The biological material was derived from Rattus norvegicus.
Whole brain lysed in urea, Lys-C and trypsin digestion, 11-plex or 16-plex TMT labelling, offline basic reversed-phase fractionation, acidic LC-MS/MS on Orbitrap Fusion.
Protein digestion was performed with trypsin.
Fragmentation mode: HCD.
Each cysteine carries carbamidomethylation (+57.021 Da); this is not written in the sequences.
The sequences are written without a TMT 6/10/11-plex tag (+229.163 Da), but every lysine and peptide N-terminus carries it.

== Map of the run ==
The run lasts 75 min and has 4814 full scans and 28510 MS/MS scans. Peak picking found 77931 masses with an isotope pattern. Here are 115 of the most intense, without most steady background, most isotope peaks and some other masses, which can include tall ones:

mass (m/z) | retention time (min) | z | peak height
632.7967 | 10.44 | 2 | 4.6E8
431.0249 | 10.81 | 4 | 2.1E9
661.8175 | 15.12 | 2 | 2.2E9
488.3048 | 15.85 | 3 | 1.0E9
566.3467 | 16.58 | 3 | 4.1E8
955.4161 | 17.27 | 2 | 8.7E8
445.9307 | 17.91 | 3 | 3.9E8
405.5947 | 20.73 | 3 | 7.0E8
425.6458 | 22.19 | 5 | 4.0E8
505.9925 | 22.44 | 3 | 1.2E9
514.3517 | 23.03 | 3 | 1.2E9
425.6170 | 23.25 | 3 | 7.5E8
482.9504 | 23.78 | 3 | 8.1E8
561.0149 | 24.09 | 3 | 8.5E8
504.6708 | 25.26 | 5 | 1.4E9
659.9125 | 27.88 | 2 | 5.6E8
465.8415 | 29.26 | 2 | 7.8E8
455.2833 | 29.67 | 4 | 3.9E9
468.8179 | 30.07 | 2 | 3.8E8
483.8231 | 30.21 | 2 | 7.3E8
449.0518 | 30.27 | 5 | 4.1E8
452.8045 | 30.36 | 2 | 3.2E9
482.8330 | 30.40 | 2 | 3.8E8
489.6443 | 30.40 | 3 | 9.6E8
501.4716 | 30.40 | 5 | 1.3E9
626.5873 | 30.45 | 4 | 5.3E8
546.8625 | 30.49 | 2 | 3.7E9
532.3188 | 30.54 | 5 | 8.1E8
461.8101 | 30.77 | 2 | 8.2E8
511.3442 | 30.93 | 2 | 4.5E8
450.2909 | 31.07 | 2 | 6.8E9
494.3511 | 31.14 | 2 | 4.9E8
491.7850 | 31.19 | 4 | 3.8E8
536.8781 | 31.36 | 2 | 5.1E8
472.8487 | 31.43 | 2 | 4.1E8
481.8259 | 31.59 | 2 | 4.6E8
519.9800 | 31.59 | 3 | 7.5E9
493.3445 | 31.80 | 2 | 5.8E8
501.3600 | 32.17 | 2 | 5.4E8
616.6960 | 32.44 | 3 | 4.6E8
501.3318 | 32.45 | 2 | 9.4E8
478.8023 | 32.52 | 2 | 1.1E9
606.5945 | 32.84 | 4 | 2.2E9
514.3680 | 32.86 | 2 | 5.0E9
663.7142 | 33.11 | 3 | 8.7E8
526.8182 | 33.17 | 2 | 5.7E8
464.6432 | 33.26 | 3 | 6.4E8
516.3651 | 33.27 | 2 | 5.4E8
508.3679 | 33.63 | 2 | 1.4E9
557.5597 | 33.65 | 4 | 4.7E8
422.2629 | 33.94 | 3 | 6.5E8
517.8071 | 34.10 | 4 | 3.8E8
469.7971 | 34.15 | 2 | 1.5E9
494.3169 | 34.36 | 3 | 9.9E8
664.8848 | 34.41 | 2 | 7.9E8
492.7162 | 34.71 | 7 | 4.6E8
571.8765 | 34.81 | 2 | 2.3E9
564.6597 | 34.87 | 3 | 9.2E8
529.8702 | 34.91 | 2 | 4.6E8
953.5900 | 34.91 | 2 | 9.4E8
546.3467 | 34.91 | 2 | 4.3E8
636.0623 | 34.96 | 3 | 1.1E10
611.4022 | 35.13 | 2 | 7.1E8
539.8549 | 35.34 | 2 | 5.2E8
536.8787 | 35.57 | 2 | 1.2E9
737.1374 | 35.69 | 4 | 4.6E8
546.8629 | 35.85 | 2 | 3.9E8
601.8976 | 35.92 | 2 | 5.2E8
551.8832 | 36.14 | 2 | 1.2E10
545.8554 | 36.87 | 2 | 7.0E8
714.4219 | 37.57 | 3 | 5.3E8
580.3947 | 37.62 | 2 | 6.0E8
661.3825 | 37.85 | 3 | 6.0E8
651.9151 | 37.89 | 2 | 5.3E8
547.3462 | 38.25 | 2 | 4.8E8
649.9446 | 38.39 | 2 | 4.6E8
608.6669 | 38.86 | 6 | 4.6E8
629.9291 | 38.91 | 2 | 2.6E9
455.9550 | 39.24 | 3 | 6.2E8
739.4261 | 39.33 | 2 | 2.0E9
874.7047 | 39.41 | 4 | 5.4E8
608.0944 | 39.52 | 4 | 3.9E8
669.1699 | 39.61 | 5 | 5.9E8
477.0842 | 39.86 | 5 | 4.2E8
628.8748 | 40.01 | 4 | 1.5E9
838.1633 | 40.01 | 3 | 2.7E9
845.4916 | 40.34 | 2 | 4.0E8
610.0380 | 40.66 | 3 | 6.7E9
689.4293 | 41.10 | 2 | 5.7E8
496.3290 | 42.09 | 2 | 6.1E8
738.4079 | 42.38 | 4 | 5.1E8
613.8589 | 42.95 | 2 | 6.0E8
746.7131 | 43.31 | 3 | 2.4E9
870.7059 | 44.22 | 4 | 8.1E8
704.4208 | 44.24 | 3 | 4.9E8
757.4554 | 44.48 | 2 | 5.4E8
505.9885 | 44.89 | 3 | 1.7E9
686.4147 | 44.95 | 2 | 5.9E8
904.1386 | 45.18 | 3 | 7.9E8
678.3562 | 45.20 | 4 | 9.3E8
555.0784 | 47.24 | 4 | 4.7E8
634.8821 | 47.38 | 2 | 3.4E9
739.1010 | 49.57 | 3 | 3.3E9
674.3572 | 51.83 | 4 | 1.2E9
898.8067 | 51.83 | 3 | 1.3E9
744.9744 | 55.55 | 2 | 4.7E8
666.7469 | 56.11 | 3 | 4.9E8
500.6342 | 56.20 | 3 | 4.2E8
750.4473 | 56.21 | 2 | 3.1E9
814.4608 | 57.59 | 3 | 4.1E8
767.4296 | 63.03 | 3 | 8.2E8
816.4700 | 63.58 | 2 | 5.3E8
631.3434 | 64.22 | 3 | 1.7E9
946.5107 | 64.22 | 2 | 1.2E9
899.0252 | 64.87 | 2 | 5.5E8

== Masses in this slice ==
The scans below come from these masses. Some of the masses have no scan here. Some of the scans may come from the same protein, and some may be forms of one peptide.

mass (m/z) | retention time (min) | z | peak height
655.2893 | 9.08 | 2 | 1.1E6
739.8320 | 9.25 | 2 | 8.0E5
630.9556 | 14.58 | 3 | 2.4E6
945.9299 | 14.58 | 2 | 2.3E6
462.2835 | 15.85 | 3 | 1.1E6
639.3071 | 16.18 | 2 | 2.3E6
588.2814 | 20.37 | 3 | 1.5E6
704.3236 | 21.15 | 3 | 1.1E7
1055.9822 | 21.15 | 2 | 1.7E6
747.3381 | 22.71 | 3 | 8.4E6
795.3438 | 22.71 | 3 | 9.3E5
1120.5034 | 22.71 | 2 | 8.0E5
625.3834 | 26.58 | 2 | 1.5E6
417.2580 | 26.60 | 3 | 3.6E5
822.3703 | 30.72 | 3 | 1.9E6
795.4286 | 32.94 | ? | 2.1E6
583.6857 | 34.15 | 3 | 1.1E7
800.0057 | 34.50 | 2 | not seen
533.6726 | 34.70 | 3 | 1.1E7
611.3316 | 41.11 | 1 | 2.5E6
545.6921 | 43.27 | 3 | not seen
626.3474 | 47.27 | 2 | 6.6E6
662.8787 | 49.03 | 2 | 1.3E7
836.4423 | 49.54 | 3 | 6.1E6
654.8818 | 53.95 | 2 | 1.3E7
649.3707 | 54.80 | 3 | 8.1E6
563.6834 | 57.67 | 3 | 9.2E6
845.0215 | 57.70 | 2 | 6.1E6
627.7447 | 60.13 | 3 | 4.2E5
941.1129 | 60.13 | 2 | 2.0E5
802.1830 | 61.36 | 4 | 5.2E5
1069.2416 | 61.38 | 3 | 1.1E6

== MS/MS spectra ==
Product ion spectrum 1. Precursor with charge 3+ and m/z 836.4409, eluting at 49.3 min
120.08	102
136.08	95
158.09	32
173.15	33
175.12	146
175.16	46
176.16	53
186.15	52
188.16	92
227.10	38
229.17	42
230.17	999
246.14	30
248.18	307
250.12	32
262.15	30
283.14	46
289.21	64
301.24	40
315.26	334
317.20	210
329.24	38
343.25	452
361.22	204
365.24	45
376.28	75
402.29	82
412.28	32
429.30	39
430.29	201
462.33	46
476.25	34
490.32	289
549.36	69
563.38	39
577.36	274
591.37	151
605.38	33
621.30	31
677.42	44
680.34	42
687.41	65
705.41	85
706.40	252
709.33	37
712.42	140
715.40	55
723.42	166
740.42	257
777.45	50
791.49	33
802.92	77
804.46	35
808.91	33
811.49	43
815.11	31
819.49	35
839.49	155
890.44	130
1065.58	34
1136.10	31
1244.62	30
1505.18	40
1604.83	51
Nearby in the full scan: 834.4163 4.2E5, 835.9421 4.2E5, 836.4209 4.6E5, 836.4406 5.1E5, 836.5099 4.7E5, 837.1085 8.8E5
Annotated peaks: [(175.12, "y1"), (262.15, "y2"), (361.22, "y3"), (476.25, "y4"), (317.20, "b1"), (430.29, "b2"), (577.36, "b3"), (740.42, "b4"), (839.49, "b5"), (1065.58, "b7"), (777.45, "b9++"), (158.09, "y1-NH3"), (890.44, "y8-CH4SO"), (1604.83, "y12-CH4SO"), (412.28, "b2-H2O"), (289.21, "a1"), (402.29, "a2"), (549.36, "a3"), (712.42, "a4"), (811.49, "a5"), (815.11, "p-CH4SO+++"), (715.40, "int. PEMK"), (120.08, "imm. F"), (136.08, "imm. Y"), (230.17, "tag ion")]
Possible identities:
* SIFYVPEMKPSM(ox)FDVSR	high
* SIFYVPEM(ox)KPSMFDVSR	very low
Too few site-determining ions to place the modification firmly.

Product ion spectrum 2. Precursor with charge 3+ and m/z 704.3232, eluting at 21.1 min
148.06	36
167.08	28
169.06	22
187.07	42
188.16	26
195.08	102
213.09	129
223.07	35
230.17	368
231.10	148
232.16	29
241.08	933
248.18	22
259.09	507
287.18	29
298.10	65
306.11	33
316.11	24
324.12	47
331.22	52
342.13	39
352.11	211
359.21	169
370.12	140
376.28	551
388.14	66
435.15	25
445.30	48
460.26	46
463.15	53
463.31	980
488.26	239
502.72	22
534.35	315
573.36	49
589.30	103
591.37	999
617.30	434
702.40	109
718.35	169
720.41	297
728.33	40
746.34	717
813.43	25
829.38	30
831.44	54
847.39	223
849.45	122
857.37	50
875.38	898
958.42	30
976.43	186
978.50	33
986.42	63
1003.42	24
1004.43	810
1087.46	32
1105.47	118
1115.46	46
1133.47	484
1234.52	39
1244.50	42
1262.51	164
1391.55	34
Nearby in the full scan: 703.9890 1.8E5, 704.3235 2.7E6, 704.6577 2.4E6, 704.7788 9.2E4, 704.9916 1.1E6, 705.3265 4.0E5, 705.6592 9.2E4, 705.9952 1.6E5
Annotated peaks: [(376.28, "y1"), (463.31, "y2"), (232.16, "y2++"), (534.35, "y3"), (591.37, "y4"), (720.41, "y5"), (849.45, "y6"), (978.50, "y7"), (359.21, "b1"), (488.26, "b2"), (617.30, "b3"), (746.34, "b4"), (875.38, "b5"), (1004.43, "b6"), (1133.47, "b7"), (1262.51, "b8"), (1391.55, "b9"), (445.30, "y2-H2O"), (573.36, "y4-H2O"), (287.18, "y4-H2O++"), (702.40, "y5-H2O"), (831.44, "y6-H2O"), (728.33, "b4-H2O"), (857.37, "b5-H2O"), (986.42, "b6-H2O"), (1115.46, "b7-H2O"), (1244.50, "b8-H2O"), (331.22, "a1"), (460.26, "a2"), (589.30, "a3"), (718.35, "a4"), (847.39, "a5"), (976.43, "a6"), (1105.47, "a7"), (1234.52, "a8"), (169.06, "int. EG-H2O"), (187.07, "int. EG"), (231.10, "int. EE-CO"), (241.08, "int. EE-H2O"), (259.09, "int. EE"), (298.10, "int. EEG-H2O"), (316.11, "int. EEG"), (370.12, "int. EEE-H2O"), (388.14, "int. EEE"), (230.17, "tag ion")]
Possible identities:
* EEEEEEEEEEGASK	very high

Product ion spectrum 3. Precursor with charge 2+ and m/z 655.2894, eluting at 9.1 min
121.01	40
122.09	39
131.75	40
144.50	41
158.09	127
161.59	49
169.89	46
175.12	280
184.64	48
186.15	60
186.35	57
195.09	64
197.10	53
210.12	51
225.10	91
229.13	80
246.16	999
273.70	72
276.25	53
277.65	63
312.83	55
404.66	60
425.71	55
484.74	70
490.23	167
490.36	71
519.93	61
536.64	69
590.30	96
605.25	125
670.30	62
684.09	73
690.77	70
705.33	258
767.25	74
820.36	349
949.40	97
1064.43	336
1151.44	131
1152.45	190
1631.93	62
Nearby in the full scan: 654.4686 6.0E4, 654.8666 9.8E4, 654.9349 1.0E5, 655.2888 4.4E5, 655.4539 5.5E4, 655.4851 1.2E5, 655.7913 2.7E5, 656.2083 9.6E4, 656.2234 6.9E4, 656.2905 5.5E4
Annotated peaks: [(175.12, "y1"), (246.16, "y2"), (490.23, "y4"), (605.25, "y5"), (590.30, "b4"), (705.33, "b5"), (820.36, "b6"), (949.40, "b7"), (1064.43, "b8"), (158.09, "y1-NH3"), (229.13, "y2-NH3")]
Possible identities:
* GSSEDDEDAR	very high

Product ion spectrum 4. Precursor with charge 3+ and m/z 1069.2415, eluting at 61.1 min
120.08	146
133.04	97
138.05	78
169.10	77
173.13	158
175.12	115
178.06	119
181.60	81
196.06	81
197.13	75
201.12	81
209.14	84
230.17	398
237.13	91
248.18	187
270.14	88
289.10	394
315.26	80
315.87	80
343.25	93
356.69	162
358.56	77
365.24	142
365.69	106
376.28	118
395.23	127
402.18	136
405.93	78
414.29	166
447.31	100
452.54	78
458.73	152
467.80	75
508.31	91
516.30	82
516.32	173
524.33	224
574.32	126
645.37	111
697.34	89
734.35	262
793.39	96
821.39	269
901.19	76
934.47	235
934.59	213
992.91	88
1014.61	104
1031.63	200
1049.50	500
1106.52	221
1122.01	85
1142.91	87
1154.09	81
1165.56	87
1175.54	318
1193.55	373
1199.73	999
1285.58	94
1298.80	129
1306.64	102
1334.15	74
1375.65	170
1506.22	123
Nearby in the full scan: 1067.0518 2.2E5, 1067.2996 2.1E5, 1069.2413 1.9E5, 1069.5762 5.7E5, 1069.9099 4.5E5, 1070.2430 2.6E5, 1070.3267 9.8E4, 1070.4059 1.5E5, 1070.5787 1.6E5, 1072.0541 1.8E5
Annotated peaks: [(175.12, "y1"), (524.33, "y4"), (934.59, "y8"), (467.80, "y8++"), (1031.63, "y9"), (516.32, "y9++"), (1199.73, "y11"), (1298.80, "y12"), (343.25, "b1"), (414.29, "b2"), (574.32, "b3"), (734.35, "b4"), (821.39, "b5"), (934.47, "b6"), (1049.50, "b7"), (1106.52, "b8"), (1193.55, "b9"), (1306.64, "b10"), (1014.61, "y9-NH3"), (1175.54, "b9-H2O"), (1375.65, "b11-H2O"), (315.26, "a1"), (793.39, "a5"), (1165.56, "a9"), (169.10, "int. PA"), (173.13, "int. SL-CO"), (197.13, "int. VP"), (201.12, "int. SL"), (209.14, "int. HV-CO"), (237.13, "int. HV"), (289.10, "int. CQ"), (395.23, "int. PPTV"), (402.18, "int. LCQ"), (508.31, "int. PPTVL"), (645.37, "int. PPTVLH"), (133.04, "imm. C(cam)"), (230.17, "tag ion")]
Possible identities:
* LACCSLDGSISLCQLVPAPPTVLHVLR	very high

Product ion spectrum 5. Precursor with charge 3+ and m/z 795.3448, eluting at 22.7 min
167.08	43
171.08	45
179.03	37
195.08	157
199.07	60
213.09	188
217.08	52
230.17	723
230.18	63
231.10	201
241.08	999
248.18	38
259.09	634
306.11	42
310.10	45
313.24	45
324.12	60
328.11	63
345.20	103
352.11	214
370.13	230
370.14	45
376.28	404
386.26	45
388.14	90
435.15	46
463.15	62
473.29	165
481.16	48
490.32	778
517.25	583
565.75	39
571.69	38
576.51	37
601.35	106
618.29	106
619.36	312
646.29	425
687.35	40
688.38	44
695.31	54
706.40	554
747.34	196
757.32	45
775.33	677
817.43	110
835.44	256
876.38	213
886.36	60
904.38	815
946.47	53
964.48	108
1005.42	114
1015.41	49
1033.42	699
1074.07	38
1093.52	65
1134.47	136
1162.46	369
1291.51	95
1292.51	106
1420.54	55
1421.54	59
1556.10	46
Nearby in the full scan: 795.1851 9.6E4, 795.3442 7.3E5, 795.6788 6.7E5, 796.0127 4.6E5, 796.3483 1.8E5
Annotated peaks: [(376.28, "y1"), (490.32, "y2"), (619.36, "y3"), (706.40, "y4"), (835.44, "y5"), (964.48, "y6"), (1093.52, "y7"), (345.20, "b1"), (517.25, "b3"), (646.29, "b4"), (775.33, "b5"), (904.38, "b6"), (1033.42, "b7"), (1162.46, "b8"), (1291.51, "b9"), (1420.54, "b10"), (473.29, "y2-NH3"), (601.35, "y3-H2O"), (688.38, "y4-H2O"), (817.43, "y5-H2O"), (946.47, "y6-H2O"), (757.32, "b5-H2O"), (886.36, "b6-H2O"), (1015.41, "b7-H2O"), (618.29, "a4"), (747.34, "a5"), (876.38, "a6"), (1005.42, "a7"), (1134.47, "a8"), (199.07, "int. ES-H2O"), (217.08, "int. ES"), (231.10, "int. EE-CO"), (241.08, "int. EE-H2O"), (259.09, "int. EE"), (370.13, "int. EEE-H2O"), (388.14, "int. EEE"), (230.17, "tag ion"), (1292.51, "b9 M+1"), (1421.54, "b10 M+1")]
Possible identities:
* DGDEEEEEEEEESENK	very high

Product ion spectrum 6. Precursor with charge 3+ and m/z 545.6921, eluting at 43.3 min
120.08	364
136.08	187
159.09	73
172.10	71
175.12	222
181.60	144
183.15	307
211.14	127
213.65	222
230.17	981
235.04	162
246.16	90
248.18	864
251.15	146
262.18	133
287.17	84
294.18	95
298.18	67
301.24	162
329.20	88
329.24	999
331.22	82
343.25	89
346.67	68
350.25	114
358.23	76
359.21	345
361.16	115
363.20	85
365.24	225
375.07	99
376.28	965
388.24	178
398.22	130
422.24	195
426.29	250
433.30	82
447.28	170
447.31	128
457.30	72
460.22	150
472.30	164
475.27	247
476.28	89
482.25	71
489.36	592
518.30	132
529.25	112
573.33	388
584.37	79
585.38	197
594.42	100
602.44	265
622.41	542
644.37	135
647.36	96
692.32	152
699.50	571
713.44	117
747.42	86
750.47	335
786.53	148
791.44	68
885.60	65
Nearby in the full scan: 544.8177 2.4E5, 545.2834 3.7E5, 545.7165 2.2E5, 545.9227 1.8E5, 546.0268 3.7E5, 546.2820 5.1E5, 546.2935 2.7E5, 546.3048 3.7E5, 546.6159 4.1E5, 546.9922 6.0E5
Annotated peaks: [(376.28, "y1"), (489.36, "y2"), (602.44, "y3"), (699.50, "y4"), (350.25, "y4++"), (786.53, "y5"), (885.60, "y6"), (329.24, "b1"), (426.29, "b2"), (622.41, "b4"), (750.47, "b5"), (301.24, "a1"), (594.42, "a4"), (294.18, "int. PPV"), (298.18, "int. SPL"), (422.24, "int. PPVQ"), (230.17, "tag ion")]
Possible identities:
* VPPVQVSPLIK	very high

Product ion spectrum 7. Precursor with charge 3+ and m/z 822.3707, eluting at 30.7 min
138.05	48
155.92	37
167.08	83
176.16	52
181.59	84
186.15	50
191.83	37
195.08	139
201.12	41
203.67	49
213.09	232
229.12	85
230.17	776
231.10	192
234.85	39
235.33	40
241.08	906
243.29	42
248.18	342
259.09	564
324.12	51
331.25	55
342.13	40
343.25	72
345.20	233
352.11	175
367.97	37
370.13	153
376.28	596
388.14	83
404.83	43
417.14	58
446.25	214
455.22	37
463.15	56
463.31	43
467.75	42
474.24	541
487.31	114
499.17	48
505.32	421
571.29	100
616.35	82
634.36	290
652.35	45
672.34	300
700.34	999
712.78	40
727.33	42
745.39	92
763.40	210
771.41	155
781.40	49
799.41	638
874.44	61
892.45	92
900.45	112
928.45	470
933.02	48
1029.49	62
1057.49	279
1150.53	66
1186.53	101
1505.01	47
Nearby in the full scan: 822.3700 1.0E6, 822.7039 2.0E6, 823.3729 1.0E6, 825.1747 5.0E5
Annotated peaks: [(376.28, "y1"), (505.32, "y2"), (634.36, "y3"), (763.40, "y4"), (892.45, "y5"), (1150.53, "y7"), (345.20, "b1"), (474.24, "b2"), (571.29, "b3"), (700.34, "b4"), (799.41, "b5"), (928.45, "b6"), (1057.49, "b7"), (1186.53, "b8"), (487.31, "y2-H2O"), (616.35, "y3-H2O"), (745.39, "y4-H2O"), (874.44, "y5-H2O"), (781.40, "b5-H2O"), (446.25, "a2"), (672.34, "a4"), (771.41, "a5"), (900.45, "a6"), (1029.49, "a7"), (201.12, "int. EV-CO"), (229.12, "int. EV"), (231.10, "int. EE-CO"), (241.08, "int. EE-H2O"), (259.09, "int. EE"), (370.13, "int. EEE-H2O"), (388.14, "int. EEE"), (455.22, "int. EPEV"), (230.17, "tag ion")]
Possible identities:
* DEPEVEEEEEEEEEEK	very high

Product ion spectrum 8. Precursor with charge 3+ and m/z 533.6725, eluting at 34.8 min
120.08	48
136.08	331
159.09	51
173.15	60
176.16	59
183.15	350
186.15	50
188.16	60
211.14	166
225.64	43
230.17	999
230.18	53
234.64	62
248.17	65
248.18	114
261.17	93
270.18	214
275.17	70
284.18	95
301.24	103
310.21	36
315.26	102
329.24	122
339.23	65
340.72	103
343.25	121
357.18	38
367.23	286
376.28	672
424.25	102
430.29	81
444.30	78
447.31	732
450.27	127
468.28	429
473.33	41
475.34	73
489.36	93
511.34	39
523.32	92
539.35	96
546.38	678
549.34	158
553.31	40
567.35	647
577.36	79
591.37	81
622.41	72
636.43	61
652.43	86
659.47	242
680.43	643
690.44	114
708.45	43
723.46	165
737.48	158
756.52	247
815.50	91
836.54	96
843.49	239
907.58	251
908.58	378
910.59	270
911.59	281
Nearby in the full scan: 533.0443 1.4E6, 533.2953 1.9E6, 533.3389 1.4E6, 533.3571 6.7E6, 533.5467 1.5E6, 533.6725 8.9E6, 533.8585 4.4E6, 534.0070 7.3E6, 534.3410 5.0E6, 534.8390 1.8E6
Annotated peaks: [(376.28, "y1"), (447.31, "y2"), (546.38, "y3"), (659.47, "y4"), (756.52, "y5"), (367.23, "b1"), (468.28, "b2"), (234.64, "b2++"), (567.35, "b3"), (284.18, "b3++"), (680.43, "b4"), (340.72, "b4++"), (843.49, "b5"), (430.29, "y2-NH3"), (450.27, "b2-H2O"), (225.64, "b2-H2O++"), (549.34, "b3-H2O"), (275.17, "b3-H2O++"), (339.23, "a1"), (539.35, "a3"), (652.43, "a4"), (815.50, "a5"), (183.15, "int. PL-CO"), (211.14, "int. PL"), (310.21, "int. PLV"), (136.08, "imm. Y"), (230.17, "tag ion")]
Possible identities:
* HTVLYPLVAK	very high

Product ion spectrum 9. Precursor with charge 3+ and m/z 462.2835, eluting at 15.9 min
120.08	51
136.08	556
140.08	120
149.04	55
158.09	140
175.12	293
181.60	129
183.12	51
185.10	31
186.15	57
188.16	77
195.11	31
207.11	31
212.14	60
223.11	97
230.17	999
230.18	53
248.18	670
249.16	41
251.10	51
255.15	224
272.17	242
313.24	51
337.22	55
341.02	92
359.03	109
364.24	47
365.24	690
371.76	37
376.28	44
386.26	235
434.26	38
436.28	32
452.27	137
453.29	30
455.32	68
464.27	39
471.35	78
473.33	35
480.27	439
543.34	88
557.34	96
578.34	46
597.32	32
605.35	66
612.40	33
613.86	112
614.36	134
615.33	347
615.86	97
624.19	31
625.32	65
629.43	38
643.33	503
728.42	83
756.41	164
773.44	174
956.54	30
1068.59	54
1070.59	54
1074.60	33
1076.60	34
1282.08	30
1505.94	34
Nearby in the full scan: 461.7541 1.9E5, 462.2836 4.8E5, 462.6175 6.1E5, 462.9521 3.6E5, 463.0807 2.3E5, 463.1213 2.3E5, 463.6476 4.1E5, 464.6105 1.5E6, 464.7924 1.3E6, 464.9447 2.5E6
Annotated peaks: [(175.12, "y1"), (272.17, "y2"), (629.43, "y3"), (371.76, "y4++"), (453.29, "y5++"), (480.27, "b2"), (643.33, "b3"), (756.41, "b4"), (557.34, "b5++"), (158.09, "y1-NH3"), (255.15, "y2-NH3"), (612.40, "y3-NH3"), (625.32, "b3-H2O"), (365.24, "a1"), (452.27, "a2"), (615.33, "a3"), (728.42, "a4"), (223.11, "int. SY-CO"), (251.10, "int. SY"), (455.32, "int. KP"), (471.35, "int. LK"), (136.08, "imm. Y"), (230.17, "tag ion")]
Possible identities:
* YSYLKPR	very high

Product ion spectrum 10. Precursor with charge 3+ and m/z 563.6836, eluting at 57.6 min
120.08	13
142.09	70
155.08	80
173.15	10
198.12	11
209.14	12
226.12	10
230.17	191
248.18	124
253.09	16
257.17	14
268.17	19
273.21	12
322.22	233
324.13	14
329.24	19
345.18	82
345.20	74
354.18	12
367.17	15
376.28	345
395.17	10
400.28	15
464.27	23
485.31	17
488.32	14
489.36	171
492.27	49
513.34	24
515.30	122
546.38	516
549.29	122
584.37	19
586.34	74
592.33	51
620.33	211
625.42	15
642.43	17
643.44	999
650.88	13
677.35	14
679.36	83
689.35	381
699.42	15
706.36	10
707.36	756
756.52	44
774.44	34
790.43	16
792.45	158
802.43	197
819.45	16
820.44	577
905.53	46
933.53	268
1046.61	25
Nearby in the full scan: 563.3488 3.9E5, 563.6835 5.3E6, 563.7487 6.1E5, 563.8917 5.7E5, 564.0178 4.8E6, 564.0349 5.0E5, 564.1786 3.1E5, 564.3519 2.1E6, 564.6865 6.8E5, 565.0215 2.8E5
Annotated peaks: [(376.28, "y1"), (489.36, "y2"), (546.38, "y3"), (643.44, "y4"), (322.22, "y4++"), (756.52, "y5"), (345.20, "b1"), (492.27, "b2"), (549.29, "b3"), (620.33, "b4"), (707.36, "b5"), (820.44, "b6"), (933.53, "b7"), (1046.61, "b8"), (625.42, "y4-H2O"), (689.35, "b5-H2O"), (802.43, "b6-H2O"), (464.27, "a2"), (592.33, "a4"), (679.36, "a5"), (792.45, "a6"), (905.53, "a7"), (155.08, "int. PG"), (268.17, "int. LPG"), (120.08, "imm. F"), (230.17, "tag ion")]
Possible identities:
* DFGASLLLPGLK	very high

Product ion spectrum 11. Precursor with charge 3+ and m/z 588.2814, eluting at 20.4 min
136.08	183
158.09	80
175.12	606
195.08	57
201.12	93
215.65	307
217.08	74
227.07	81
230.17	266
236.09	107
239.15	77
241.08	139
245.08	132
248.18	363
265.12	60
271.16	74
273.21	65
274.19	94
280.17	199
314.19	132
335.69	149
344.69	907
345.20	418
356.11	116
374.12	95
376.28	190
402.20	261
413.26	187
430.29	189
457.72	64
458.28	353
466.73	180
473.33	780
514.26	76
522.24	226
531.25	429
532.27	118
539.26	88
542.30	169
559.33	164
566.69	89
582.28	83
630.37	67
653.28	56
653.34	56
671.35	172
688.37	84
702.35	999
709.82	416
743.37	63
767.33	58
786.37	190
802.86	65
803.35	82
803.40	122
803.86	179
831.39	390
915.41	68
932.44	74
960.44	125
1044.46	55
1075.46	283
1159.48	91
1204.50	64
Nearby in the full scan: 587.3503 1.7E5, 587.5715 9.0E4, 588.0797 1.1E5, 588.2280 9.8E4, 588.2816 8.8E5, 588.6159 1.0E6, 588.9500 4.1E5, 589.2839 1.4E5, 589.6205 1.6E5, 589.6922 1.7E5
Annotated peaks: [(175.12, "y1"), (430.29, "y3"), (215.65, "y3++"), (559.33, "y4"), (280.17, "y4++"), (688.37, "y5"), (344.69, "y5++"), (803.40, "y6"), (402.20, "y6++"), (932.44, "y7"), (466.73, "y7++"), (531.25, "y8++"), (653.28, "y10++"), (709.82, "y11++"), (345.20, "b1"), (458.28, "b2"), (702.35, "b4"), (831.39, "b5"), (960.44, "b6"), (1075.46, "b7"), (1204.50, "b8"), (158.09, "y1-NH3"), (314.19, "y2-NH3"), (413.26, "y3-NH3"), (542.30, "y4-NH3"), (271.16, "y4-H2O++"), (671.35, "y5-NH3"), (335.69, "y5-H2O++"), (786.37, "y6-NH3"), (915.41, "y7-NH3"), (457.72, "y7-H2O++"), (1044.46, "y8-NH3"), (522.24, "y8-H2O++"), (1159.48, "y9-NH3"), (582.28, "p-H2O+++"), (217.08, "int. ED-CO"), (227.07, "int. ED-H2O"), (245.08, "int. ED"), (356.11, "int. EDE-H2O"), (374.12, "int. EDE"), (514.26, "int. EEVR"), (230.17, "tag ion")]
Possible identities:
* DLEDEEDEEVRR	very high

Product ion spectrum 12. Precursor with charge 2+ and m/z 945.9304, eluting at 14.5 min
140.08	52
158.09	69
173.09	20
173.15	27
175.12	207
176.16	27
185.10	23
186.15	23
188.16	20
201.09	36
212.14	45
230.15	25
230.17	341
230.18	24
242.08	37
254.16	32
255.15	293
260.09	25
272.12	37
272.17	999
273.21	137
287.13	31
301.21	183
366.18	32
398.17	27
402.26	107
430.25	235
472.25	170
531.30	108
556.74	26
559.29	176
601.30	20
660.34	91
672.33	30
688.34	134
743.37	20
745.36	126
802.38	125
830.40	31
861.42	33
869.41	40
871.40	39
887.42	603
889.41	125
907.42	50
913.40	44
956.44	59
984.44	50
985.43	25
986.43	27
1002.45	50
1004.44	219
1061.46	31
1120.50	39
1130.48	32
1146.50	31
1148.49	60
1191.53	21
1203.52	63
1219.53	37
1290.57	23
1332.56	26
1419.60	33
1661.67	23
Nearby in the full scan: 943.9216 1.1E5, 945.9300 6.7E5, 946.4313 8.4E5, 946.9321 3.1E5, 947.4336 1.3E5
Annotated peaks: [(175.12, "y1"), (272.17, "y2"), (472.25, "y4"), (601.30, "y5"), (672.33, "y6"), (743.37, "y7"), (830.40, "y8"), (887.42, "y9"), (1002.45, "y10"), (1146.50, "y12"), (1203.52, "y13"), (1332.56, "y14"), (301.21, "b1"), (430.25, "b2"), (559.29, "b3"), (688.34, "b4"), (745.36, "b5"), (802.38, "b6"), (889.41, "b7"), (1004.44, "b8"), (1061.46, "b9"), (1148.49, "b10"), (1219.53, "b11"), (1290.57, "b12"), (1419.60, "b13"), (158.09, "y1-NH3"), (254.16, "y2-H2O"), (255.15, "y2-NH3"), (869.41, "y9-H2O"), (984.44, "y10-H2O"), (985.43, "y10-NH3"), (871.40, "b7-H2O"), (986.43, "b8-H2O"), (1130.48, "b10-H2O"), (273.21, "a1"), (402.26, "a2"), (531.30, "a3"), (660.34, "a4"), (861.42, "a7"), (1120.50, "a10"), (1191.53, "a11"), (173.09, "int. AE-CO"), (201.09, "int. AE"), (242.08, "int. GSD-H2O"), (260.09, "int. GSD"), (272.12, "int. AAE"), (287.13, "int. GSAA"), (230.17, "tag ion")]
Possible identities:
* AEEEGGSDGSAAEAEPR	very high

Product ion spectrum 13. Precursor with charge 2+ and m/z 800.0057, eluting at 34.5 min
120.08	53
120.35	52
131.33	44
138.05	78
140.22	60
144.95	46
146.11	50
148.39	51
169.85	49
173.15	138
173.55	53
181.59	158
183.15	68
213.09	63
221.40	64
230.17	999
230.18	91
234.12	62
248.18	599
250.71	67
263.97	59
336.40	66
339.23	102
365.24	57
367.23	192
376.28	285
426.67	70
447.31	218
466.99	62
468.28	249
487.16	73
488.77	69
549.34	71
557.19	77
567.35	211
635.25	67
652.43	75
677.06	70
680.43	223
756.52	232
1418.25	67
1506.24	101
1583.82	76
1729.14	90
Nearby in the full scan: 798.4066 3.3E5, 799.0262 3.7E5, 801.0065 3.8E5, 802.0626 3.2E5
The same neutral mass as scan 8, at another charge and at about the same time. The peaks in common include that scan's b1, b2, b3, b4, y1, y2 and y5.
Annotated peaks: [(376.28, "y1"), (447.31, "y2"), (756.52, "y5"), (367.23, "b1"), (468.28, "b2"), (567.35, "b3"), (680.43, "b4"), (549.34, "b3-H2O"), (339.23, "a1"), (652.43, "a4"), (230.17, "tag ion")]
Possible identities:
* HTVLYPLVAK	very high

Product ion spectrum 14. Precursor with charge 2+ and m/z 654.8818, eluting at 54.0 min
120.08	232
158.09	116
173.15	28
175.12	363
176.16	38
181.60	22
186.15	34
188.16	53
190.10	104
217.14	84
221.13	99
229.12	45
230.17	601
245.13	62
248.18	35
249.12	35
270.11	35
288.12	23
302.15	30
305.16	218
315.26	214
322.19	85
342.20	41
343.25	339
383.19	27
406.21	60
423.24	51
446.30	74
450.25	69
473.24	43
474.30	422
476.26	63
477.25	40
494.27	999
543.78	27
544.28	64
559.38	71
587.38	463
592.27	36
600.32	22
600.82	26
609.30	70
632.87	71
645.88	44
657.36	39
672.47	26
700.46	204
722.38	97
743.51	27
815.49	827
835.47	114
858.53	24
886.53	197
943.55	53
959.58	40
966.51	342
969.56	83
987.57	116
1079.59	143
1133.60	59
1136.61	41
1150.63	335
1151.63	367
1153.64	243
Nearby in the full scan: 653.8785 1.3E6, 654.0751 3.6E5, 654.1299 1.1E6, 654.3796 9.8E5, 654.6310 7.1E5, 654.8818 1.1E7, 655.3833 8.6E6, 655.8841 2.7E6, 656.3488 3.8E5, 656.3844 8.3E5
Annotated peaks: [(175.12, "y1"), (322.19, "y2"), (423.24, "y3"), (494.27, "y4"), (609.30, "y5"), (722.38, "y6"), (835.47, "y7"), (966.51, "y8"), (343.25, "b1"), (474.30, "b2"), (587.38, "b3"), (700.46, "b4"), (815.49, "b5"), (886.53, "b6"), (987.57, "b7"), (158.09, "y1-NH3"), (305.16, "y2-NH3"), (406.21, "y3-NH3"), (476.26, "y4-H2O"), (477.25, "y4-NH3"), (592.27, "y5-NH3"), (969.56, "b7-H2O"), (315.26, "a1"), (446.30, "a2"), (559.38, "a3"), (672.47, "a4"), (858.53, "a6"), (959.58, "a7"), (645.88, "p-H2O++"), (217.14, "int. ML-CO"), (221.13, "int. TF-CO"), (229.12, "int. LD"), (245.13, "int. ML"), (249.12, "int. TF"), (270.11, "int. DAT-H2O"), (288.12, "int. DAT"), (342.20, "int. LLD"), (473.24, "int. MLLD"), (120.08, "imm. F"), (230.17, "tag ion")]
Possible identities:
* LMLLDATFR	very high

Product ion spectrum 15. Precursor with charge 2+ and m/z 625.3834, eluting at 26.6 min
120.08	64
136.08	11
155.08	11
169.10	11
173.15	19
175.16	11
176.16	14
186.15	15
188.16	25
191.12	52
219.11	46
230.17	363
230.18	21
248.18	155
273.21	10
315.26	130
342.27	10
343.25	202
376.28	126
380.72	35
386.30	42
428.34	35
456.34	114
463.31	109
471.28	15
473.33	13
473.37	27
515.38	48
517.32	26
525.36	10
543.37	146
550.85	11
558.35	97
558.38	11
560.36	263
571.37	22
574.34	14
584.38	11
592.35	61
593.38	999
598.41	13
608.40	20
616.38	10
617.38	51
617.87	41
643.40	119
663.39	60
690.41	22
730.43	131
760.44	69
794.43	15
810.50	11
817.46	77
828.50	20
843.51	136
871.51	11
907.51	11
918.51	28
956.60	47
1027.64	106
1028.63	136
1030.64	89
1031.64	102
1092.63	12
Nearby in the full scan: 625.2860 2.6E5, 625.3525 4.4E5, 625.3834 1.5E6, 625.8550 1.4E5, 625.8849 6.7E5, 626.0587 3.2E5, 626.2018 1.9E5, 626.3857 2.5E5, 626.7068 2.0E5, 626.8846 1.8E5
Annotated peaks: [(376.28, "y1"), (463.31, "y2"), (560.36, "y3"), (794.43, "y5"), (907.51, "y6"), (343.25, "b1"), (456.34, "b2"), (543.37, "b3"), (690.41, "b4"), (643.40, "y4-CH4SO"), (730.43, "y5-CH4SO"), (843.51, "y6-CH4SO"), (525.36, "b3-H2O"), (810.50, "b6-CH4SO"), (315.26, "a1"), (428.34, "a2"), (515.38, "a3"), (593.38, "p-CH4SO++"), (616.38, "p-H2O++"), (230.17, "tag ion")]
Possible identities:
* LLSM(ox)PSK	very high

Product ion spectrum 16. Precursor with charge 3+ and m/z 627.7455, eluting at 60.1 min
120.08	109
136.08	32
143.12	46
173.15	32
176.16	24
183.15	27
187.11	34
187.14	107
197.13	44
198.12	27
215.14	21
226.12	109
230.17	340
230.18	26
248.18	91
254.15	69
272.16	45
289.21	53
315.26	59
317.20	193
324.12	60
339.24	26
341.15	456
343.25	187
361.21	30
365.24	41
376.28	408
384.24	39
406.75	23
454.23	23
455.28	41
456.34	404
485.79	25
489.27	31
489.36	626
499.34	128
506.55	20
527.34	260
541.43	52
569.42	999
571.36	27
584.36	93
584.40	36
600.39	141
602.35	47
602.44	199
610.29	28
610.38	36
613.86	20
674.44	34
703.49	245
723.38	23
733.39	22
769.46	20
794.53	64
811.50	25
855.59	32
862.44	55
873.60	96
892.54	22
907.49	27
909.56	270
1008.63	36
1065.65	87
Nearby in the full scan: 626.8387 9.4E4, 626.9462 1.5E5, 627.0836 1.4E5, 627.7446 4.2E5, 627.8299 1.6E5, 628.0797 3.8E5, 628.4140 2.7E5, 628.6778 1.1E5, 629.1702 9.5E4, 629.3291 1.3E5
Annotated peaks: [(376.28, "y1"), (489.36, "y2"), (602.44, "y3"), (703.49, "y4"), (873.60, "y6"), (343.25, "b1"), (456.34, "b2"), (569.42, "b3"), (794.53, "b5"), (909.56, "b6"), (1008.63, "b7"), (1065.65, "b8"), (855.59, "y6-H2O"), (892.54, "b6-NH3"), (315.26, "a1"), (541.43, "a3"), (187.14, "int. LT-CO"), (197.13, "int. LT-H2O"), (198.12, "int. PQ-CO"), (215.14, "int. LT"), (226.12, "int. PQ"), (254.15, "int. GLT-H2O"), (272.16, "int. GLT"), (341.15, "int. PQD"), (454.23, "int. IPQD"), (230.17, "tag ion")]
Possible identities:
* IIIPQDVGLTILK	very high

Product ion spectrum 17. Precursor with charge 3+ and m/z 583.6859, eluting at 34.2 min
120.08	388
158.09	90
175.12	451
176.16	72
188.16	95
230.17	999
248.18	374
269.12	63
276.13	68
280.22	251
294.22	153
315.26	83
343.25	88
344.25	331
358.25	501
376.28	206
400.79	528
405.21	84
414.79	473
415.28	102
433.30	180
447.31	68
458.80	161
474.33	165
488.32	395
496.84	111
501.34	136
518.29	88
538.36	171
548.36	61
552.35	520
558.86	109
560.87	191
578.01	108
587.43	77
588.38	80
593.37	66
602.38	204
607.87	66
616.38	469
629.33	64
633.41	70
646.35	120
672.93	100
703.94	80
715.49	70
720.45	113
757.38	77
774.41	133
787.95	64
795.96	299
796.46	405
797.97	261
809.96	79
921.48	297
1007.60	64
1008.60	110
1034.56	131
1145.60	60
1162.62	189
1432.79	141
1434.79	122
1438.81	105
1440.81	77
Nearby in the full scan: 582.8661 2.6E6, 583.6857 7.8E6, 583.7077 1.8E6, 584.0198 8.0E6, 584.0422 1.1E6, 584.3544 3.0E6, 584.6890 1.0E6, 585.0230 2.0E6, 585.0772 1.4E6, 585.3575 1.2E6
Annotated peaks: [(175.12, "y1"), (405.21, "y3"), (518.29, "y4"), (646.35, "y5"), (774.41, "y6"), (921.48, "y7"), (1034.56, "y8"), (1162.62, "y9"), (587.43, "b1"), (294.22, "b1++"), (715.49, "b2"), (358.25, "b2++"), (414.79, "b3++"), (488.32, "b4++"), (552.35, "b5++"), (616.38, "b6++"), (672.93, "b7++"), (158.09, "y1-NH3"), (629.33, "y5-NH3"), (757.38, "y6-NH3"), (1145.60, "y9-NH3"), (607.87, "b6-NH3++"), (578.01, "p-NH3+++"), (276.13, "int. FQ"), (120.08, "imm. F"), (230.17, "tag ion")]
Possible identities:
* KQIFQQLTER	very high

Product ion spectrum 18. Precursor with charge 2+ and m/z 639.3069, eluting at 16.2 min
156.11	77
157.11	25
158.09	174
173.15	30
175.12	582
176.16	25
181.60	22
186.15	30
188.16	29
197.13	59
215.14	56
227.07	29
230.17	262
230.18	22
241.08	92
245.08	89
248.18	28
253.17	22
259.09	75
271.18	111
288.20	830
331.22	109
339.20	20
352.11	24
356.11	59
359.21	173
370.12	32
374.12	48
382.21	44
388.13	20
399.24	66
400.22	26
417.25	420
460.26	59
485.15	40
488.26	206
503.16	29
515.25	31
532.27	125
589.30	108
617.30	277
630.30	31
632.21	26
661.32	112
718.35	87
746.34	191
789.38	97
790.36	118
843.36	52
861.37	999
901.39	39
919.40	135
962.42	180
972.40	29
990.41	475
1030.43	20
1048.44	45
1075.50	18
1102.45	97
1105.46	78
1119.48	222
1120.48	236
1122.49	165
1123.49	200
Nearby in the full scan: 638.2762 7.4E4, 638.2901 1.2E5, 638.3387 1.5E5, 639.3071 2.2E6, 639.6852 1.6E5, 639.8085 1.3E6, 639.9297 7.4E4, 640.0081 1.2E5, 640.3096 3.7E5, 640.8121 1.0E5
Annotated peaks: [(175.12, "y1"), (288.20, "y2"), (417.25, "y3"), (532.27, "y4"), (661.32, "y5"), (790.36, "y6"), (919.40, "y7"), (359.21, "b1"), (488.26, "b2"), (617.30, "b3"), (746.34, "b4"), (861.37, "b5"), (990.41, "b6"), (157.11, "y1-H2O"), (158.09, "y1-NH3"), (271.18, "y2-NH3"), (399.24, "y3-H2O"), (400.22, "y3-NH3"), (515.25, "y4-NH3"), (901.39, "y7-H2O"), (843.36, "b5-H2O"), (972.40, "b6-H2O"), (331.22, "a1"), (460.26, "a2"), (589.30, "a3"), (718.35, "a4"), (962.42, "a6"), (630.30, "p-H2O++"), (227.07, "int. ED-H2O"), (241.08, "int. EE-H2O"), (245.08, "int. ED"), (259.09, "int. EE"), (356.11, "int. EED-H2O"), (370.12, "int. EEE-H2O"), (374.12, "int. EED"), (388.13, "int. EEE"), (503.16, "int. EEED"), (230.17, "tag ion")]
Possible identities:
* EEEEDEIR	very high

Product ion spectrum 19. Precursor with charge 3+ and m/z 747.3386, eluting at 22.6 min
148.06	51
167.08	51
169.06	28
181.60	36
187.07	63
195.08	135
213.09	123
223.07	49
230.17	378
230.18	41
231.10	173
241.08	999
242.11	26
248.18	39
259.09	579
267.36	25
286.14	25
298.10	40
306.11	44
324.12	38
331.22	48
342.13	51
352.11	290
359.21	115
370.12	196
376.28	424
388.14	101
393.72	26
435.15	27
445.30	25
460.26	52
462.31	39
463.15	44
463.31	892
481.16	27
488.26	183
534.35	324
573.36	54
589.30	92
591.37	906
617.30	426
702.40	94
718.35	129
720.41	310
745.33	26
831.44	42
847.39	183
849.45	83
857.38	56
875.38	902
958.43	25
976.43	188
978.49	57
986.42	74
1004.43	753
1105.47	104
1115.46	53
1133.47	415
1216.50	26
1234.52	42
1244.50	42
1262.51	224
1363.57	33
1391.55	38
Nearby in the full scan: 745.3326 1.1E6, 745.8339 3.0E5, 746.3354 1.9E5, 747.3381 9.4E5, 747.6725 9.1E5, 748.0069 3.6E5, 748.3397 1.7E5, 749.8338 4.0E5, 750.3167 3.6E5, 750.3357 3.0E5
Compared with scan 2, the neutral mass is about 129.05 Da heavier. Recurring here: scan 2's b9, y1, y2, y3, y4, y5, y6 and y7.
Annotated peaks: [(376.28, "y1"), (463.31, "y2"), (534.35, "y3"), (591.37, "y4"), (720.41, "y5"), (849.45, "y6"), (978.49, "y7"), (359.21, "b1"), (488.26, "b2"), (617.30, "b3"), (875.38, "b5"), (1004.43, "b6"), (1133.47, "b7"), (1262.51, "b8"), (1391.55, "b9"), (445.30, "y2-H2O"), (573.36, "y4-H2O"), (702.40, "y5-H2O"), (831.44, "y6-H2O"), (857.38, "b5-H2O"), (986.42, "b6-H2O"), (1115.46, "b7-H2O"), (1244.50, "b8-H2O"), (331.22, "a1"), (460.26, "a2"), (589.30, "a3"), (847.39, "a5"), (976.43, "a6"), (1105.47, "a7"), (1234.52, "a8"), (1363.57, "a9"), (169.06, "int. EG-H2O"), (187.07, "int. EG"), (231.10, "int. EE-CO"), (241.08, "int. EE-H2O"), (259.09, "int. EE"), (370.12, "int. EEE-H2O"), (388.14, "int. EEE"), (230.17, "tag ion")]
Possible identities:
* EEEEEEEEEEEGASK	very high

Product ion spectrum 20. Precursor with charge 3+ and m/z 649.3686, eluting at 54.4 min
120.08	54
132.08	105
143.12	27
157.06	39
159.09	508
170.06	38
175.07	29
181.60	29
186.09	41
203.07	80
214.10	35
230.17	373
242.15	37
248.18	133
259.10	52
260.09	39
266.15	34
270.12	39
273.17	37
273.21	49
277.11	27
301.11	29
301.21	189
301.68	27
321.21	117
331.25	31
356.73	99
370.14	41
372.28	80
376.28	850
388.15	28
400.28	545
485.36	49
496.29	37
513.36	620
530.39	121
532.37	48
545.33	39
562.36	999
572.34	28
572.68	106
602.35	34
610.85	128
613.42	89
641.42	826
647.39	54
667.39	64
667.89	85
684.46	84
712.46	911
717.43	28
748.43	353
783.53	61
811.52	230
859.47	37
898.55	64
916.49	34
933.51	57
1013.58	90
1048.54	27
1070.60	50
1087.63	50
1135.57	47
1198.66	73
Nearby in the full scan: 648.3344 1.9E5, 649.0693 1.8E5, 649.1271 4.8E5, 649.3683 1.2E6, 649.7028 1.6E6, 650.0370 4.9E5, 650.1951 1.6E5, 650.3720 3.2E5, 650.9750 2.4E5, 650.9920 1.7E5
Annotated peaks: [(376.28, "y1"), (562.36, "y2"), (748.43, "y3"), (933.51, "y5"), (1048.54, "y6"), (1135.57, "y7"), (301.21, "b1"), (400.28, "b2"), (513.36, "b3"), (641.42, "b4"), (712.46, "b5"), (811.52, "b6"), (898.55, "b7"), (1013.58, "b8"), (1070.60, "b9"), (1198.66, "b10"), (545.33, "y2-NH3"), (273.17, "y2-NH3++"), (859.47, "y4-NH3"), (916.49, "y5-NH3"), (273.21, "a1"), (372.28, "a2"), (485.36, "a3"), (613.42, "a4"), (684.46, "a5"), (783.53, "a6"), (175.07, "int. SD-CO"), (186.09, "int. GQ"), (203.07, "int. SD"), (242.15, "int. LQ"), (260.09, "int. SDG"), (301.11, "int. DGQ"), (388.15, "int. SDGQ"), (159.09, "imm. W"), (230.17, "tag ion")]
Possible identities:
* AVLQAVSDGQWWK	very high

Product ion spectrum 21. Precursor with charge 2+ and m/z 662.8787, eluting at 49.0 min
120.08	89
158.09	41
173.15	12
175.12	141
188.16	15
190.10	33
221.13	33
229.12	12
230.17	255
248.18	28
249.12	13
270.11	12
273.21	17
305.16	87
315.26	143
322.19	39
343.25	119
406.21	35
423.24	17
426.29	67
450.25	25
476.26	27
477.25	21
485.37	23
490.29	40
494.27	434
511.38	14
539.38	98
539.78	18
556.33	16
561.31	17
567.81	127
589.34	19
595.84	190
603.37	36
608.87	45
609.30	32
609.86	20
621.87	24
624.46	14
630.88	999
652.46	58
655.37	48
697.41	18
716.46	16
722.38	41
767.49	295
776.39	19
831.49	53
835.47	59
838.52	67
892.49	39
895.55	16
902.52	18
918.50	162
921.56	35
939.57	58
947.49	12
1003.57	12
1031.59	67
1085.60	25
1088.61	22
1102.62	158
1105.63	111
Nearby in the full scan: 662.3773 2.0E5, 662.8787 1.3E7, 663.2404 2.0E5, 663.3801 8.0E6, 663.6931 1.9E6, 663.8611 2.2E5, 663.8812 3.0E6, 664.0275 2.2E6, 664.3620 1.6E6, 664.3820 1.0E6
Relative to scan 14, the neutral mass is about 15.99 Da heavier. Shared peaks include that scan's b1, y1, y2, y3, y4, y5, y6 and y7. Moved by the same mass: scan 14's b2 to 490.29, b3 to 603.37, b4 to 716.46, b5 to 831.49, b6 to 902.52.
Annotated peaks: [(175.12, "y1"), (322.19, "y2"), (423.24, "y3"), (494.27, "y4"), (609.30, "y5"), (722.38, "y6"), (835.47, "y7"), (343.25, "b1"), (490.29, "b2"), (603.37, "b3"), (716.46, "b4"), (831.49, "b5"), (902.52, "b6"), (1003.57, "b7"), (158.09, "y1-NH3"), (305.16, "y2-NH3"), (406.21, "y3-NH3"), (476.26, "y4-H2O"), (477.25, "y4-NH3"), (918.50, "y8-CH4SO"), (426.29, "b2-CH4SO"), (539.38, "b3-CH4SO"), (652.46, "b4-CH4SO"), (767.49, "b5-CH4SO"), (838.52, "b6-CH4SO"), (939.57, "b7-CH4SO"), (315.26, "a1"), (630.88, "p-CH4SO++"), (120.08, "imm. F"), (230.17, "tag ion")]
Possible identities:
* LM(ox)LLDATFR	very high

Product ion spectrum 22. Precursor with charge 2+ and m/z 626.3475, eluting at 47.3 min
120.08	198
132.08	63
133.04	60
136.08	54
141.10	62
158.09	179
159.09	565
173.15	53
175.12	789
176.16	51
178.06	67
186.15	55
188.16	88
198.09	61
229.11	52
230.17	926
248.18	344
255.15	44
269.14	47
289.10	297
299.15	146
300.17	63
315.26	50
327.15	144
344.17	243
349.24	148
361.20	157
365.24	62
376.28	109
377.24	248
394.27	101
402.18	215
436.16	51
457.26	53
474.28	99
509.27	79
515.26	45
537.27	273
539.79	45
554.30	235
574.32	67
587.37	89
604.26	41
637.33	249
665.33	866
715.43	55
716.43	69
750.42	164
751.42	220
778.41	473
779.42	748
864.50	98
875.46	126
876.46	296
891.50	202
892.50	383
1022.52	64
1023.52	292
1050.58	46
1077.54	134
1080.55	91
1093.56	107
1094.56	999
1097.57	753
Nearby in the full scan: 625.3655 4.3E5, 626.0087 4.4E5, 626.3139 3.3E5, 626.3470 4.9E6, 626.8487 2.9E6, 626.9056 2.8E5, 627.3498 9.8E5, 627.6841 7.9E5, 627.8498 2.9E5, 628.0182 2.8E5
Annotated peaks: [(175.12, "y1"), (361.20, "y2"), (474.28, "y3"), (587.37, "y4"), (715.43, "y5"), (875.46, "y6"), (377.24, "b1"), (537.27, "b2"), (665.33, "b3"), (778.41, "b4"), (891.50, "b5"), (158.09, "y1-NH3"), (344.17, "y2-NH3"), (457.26, "y3-NH3"), (349.24, "a1"), (509.27, "a2"), (637.33, "a3"), (750.42, "a4"), (402.18, "int. CQL"), (515.26, "int. CQLL"), (120.08, "imm. F"), (133.04, "imm. C(cam)"), (159.09, "imm. W"), (230.17, "tag ion")]
Possible identities:
* FCQLLWR	very high

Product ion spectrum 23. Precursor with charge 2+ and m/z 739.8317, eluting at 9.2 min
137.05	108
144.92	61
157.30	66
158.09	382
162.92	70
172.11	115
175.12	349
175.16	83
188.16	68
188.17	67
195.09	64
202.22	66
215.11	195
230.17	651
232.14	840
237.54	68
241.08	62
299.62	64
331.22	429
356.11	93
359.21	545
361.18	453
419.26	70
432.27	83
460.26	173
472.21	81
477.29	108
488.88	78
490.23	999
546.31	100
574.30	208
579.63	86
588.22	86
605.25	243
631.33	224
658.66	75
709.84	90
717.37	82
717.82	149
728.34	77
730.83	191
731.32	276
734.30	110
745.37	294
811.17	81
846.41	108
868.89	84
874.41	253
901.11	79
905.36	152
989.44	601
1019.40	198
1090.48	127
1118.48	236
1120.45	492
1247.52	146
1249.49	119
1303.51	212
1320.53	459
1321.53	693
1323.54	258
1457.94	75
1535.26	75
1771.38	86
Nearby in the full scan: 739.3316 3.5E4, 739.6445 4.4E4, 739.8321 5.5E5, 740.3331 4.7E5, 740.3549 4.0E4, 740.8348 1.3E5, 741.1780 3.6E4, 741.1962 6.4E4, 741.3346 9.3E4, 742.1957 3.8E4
Annotated peaks: [(175.12, "y1"), (232.14, "y2"), (361.18, "y3"), (490.23, "y4"), (605.25, "y5"), (734.30, "y6"), (905.36, "y8"), (1019.40, "y9"), (1120.45, "y10"), (359.21, "b1"), (460.26, "b2"), (574.30, "b3"), (631.33, "b4"), (745.37, "b5"), (874.41, "b6"), (989.44, "b7"), (1118.48, "b8"), (1247.52, "b9"), (158.09, "y1-NH3"), (215.11, "y2-NH3"), (472.21, "y4-H2O"), (588.22, "y5-NH3"), (728.34, "b5-NH3"), (331.22, "a1"), (432.27, "a2"), (546.31, "a3"), (717.37, "a5"), (846.41, "a6"), (1090.48, "a8"), (730.83, "p-H2O++"), (731.32, "p-NH3++"), (230.17, "tag ion")]
Possible identities:
* ETNGNEDEEGR	very high

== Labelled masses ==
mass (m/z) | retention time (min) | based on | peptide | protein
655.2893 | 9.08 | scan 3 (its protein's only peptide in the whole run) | GSSEDDEDAR | Lemd2 (rests on one peptide)
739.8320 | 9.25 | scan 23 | ETNGNEDEEGR | Ddx23
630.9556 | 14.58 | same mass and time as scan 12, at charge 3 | AEEEGGSDGSAAEAEPR | Eif3b
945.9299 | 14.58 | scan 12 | AEEEGGSDGSAAEAEPR | Eif3b
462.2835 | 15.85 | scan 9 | YSYLKPR | Atp5me
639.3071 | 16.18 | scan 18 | EEEEDEIR | Zeb2
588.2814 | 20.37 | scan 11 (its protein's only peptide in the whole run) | DLEDEEDEEVRR | Ccdc181 (rests on one peptide)
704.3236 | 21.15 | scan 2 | EEEEEEEEEEGASK | Ina
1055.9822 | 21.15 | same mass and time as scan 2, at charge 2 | EEEEEEEEEEGASK | Ina
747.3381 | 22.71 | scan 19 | EEEEEEEEEEEGASK | a variant or close relative of Ina
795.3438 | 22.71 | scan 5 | DGDEEEEEEEEESENK | Zeb2
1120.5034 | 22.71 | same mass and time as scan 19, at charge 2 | EEEEEEEEEEEGASK | a variant or close relative of Ina
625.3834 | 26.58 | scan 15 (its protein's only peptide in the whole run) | LLSM(ox)PSK | Usp47 (rests on one peptide)
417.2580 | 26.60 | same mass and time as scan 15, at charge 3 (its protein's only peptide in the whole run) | LLSM(ox)PSK | Usp47 (rests on one peptide)
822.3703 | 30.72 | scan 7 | DEPEVEEEEEEEEEEK | Slc4a1ap
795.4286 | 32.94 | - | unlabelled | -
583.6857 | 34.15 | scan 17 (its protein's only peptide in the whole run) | KQIFQQLTER | Tecpr1 (rests on one peptide)
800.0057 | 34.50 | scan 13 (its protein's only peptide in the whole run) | HTVLYPLVAK | Aip (rests on one peptide)
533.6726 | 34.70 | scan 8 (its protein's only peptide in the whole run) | HTVLYPLVAK | Aip (rests on one peptide)
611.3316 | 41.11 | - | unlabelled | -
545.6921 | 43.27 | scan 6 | VPPVQVSPLIK | Atp5me
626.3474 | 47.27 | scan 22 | FCQLLWR | Eif3b
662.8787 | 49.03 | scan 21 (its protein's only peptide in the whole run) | LM(ox)LLDATFR | Nceh1 (rests on one peptide)
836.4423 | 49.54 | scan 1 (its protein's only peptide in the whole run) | SIFYVPEMKPSM(ox)FDVSR (site uncertain) | Trap1 (rests on one peptide)
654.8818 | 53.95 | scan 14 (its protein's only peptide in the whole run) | LMLLDATFR | Nceh1 (rests on one peptide)
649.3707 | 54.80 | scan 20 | AVLQAVSDGQWWK | Nbas
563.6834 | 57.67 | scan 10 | DFGASLLLPGLK | Mrps27
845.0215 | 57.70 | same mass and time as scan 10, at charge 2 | DFGASLLLPGLK | Mrps27
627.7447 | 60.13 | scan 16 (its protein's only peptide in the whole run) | IIIPQDVGLTILK | Hspa12a (rests on one peptide)
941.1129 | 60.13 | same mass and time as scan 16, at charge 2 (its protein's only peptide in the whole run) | IIIPQDVGLTILK | Hspa12a (rests on one peptide)
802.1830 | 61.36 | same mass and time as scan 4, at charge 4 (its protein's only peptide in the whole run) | LACCSLDGSISLCQLVPAPPTVLHVLR | Wdr13 (rests on one peptide)
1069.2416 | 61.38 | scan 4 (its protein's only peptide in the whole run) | LACCSLDGSISLCQLVPAPPTVLHVLR | Wdr13 (rests on one peptide)

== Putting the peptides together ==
- Scans 2 and 19: 2 peptides of Alpha-internexin (Ina, P23565) or of its close relatives.
- Scans 5 and 18: 2 peptides of Zinc finger E-box binding homeobox 2 (Zeb2, A0A8I6GES1). These scans cover residues 170-177 and 1243-1258 of its 1303 residues.
- Scans 6 and 9: 2 peptides of ATP synthase F(0) complex subunit e, mitochondrial (Atp5me, P29419). These scans cover residues 2-12 and 30-36 of its 71 residues.
- Scans 12 and 22: 2 peptides of Eukaryotic translation initiation factor 3 subunit B (Eif3b, Q4G061). These scans cover residues 108-124 and 682-688 of its 797 residues.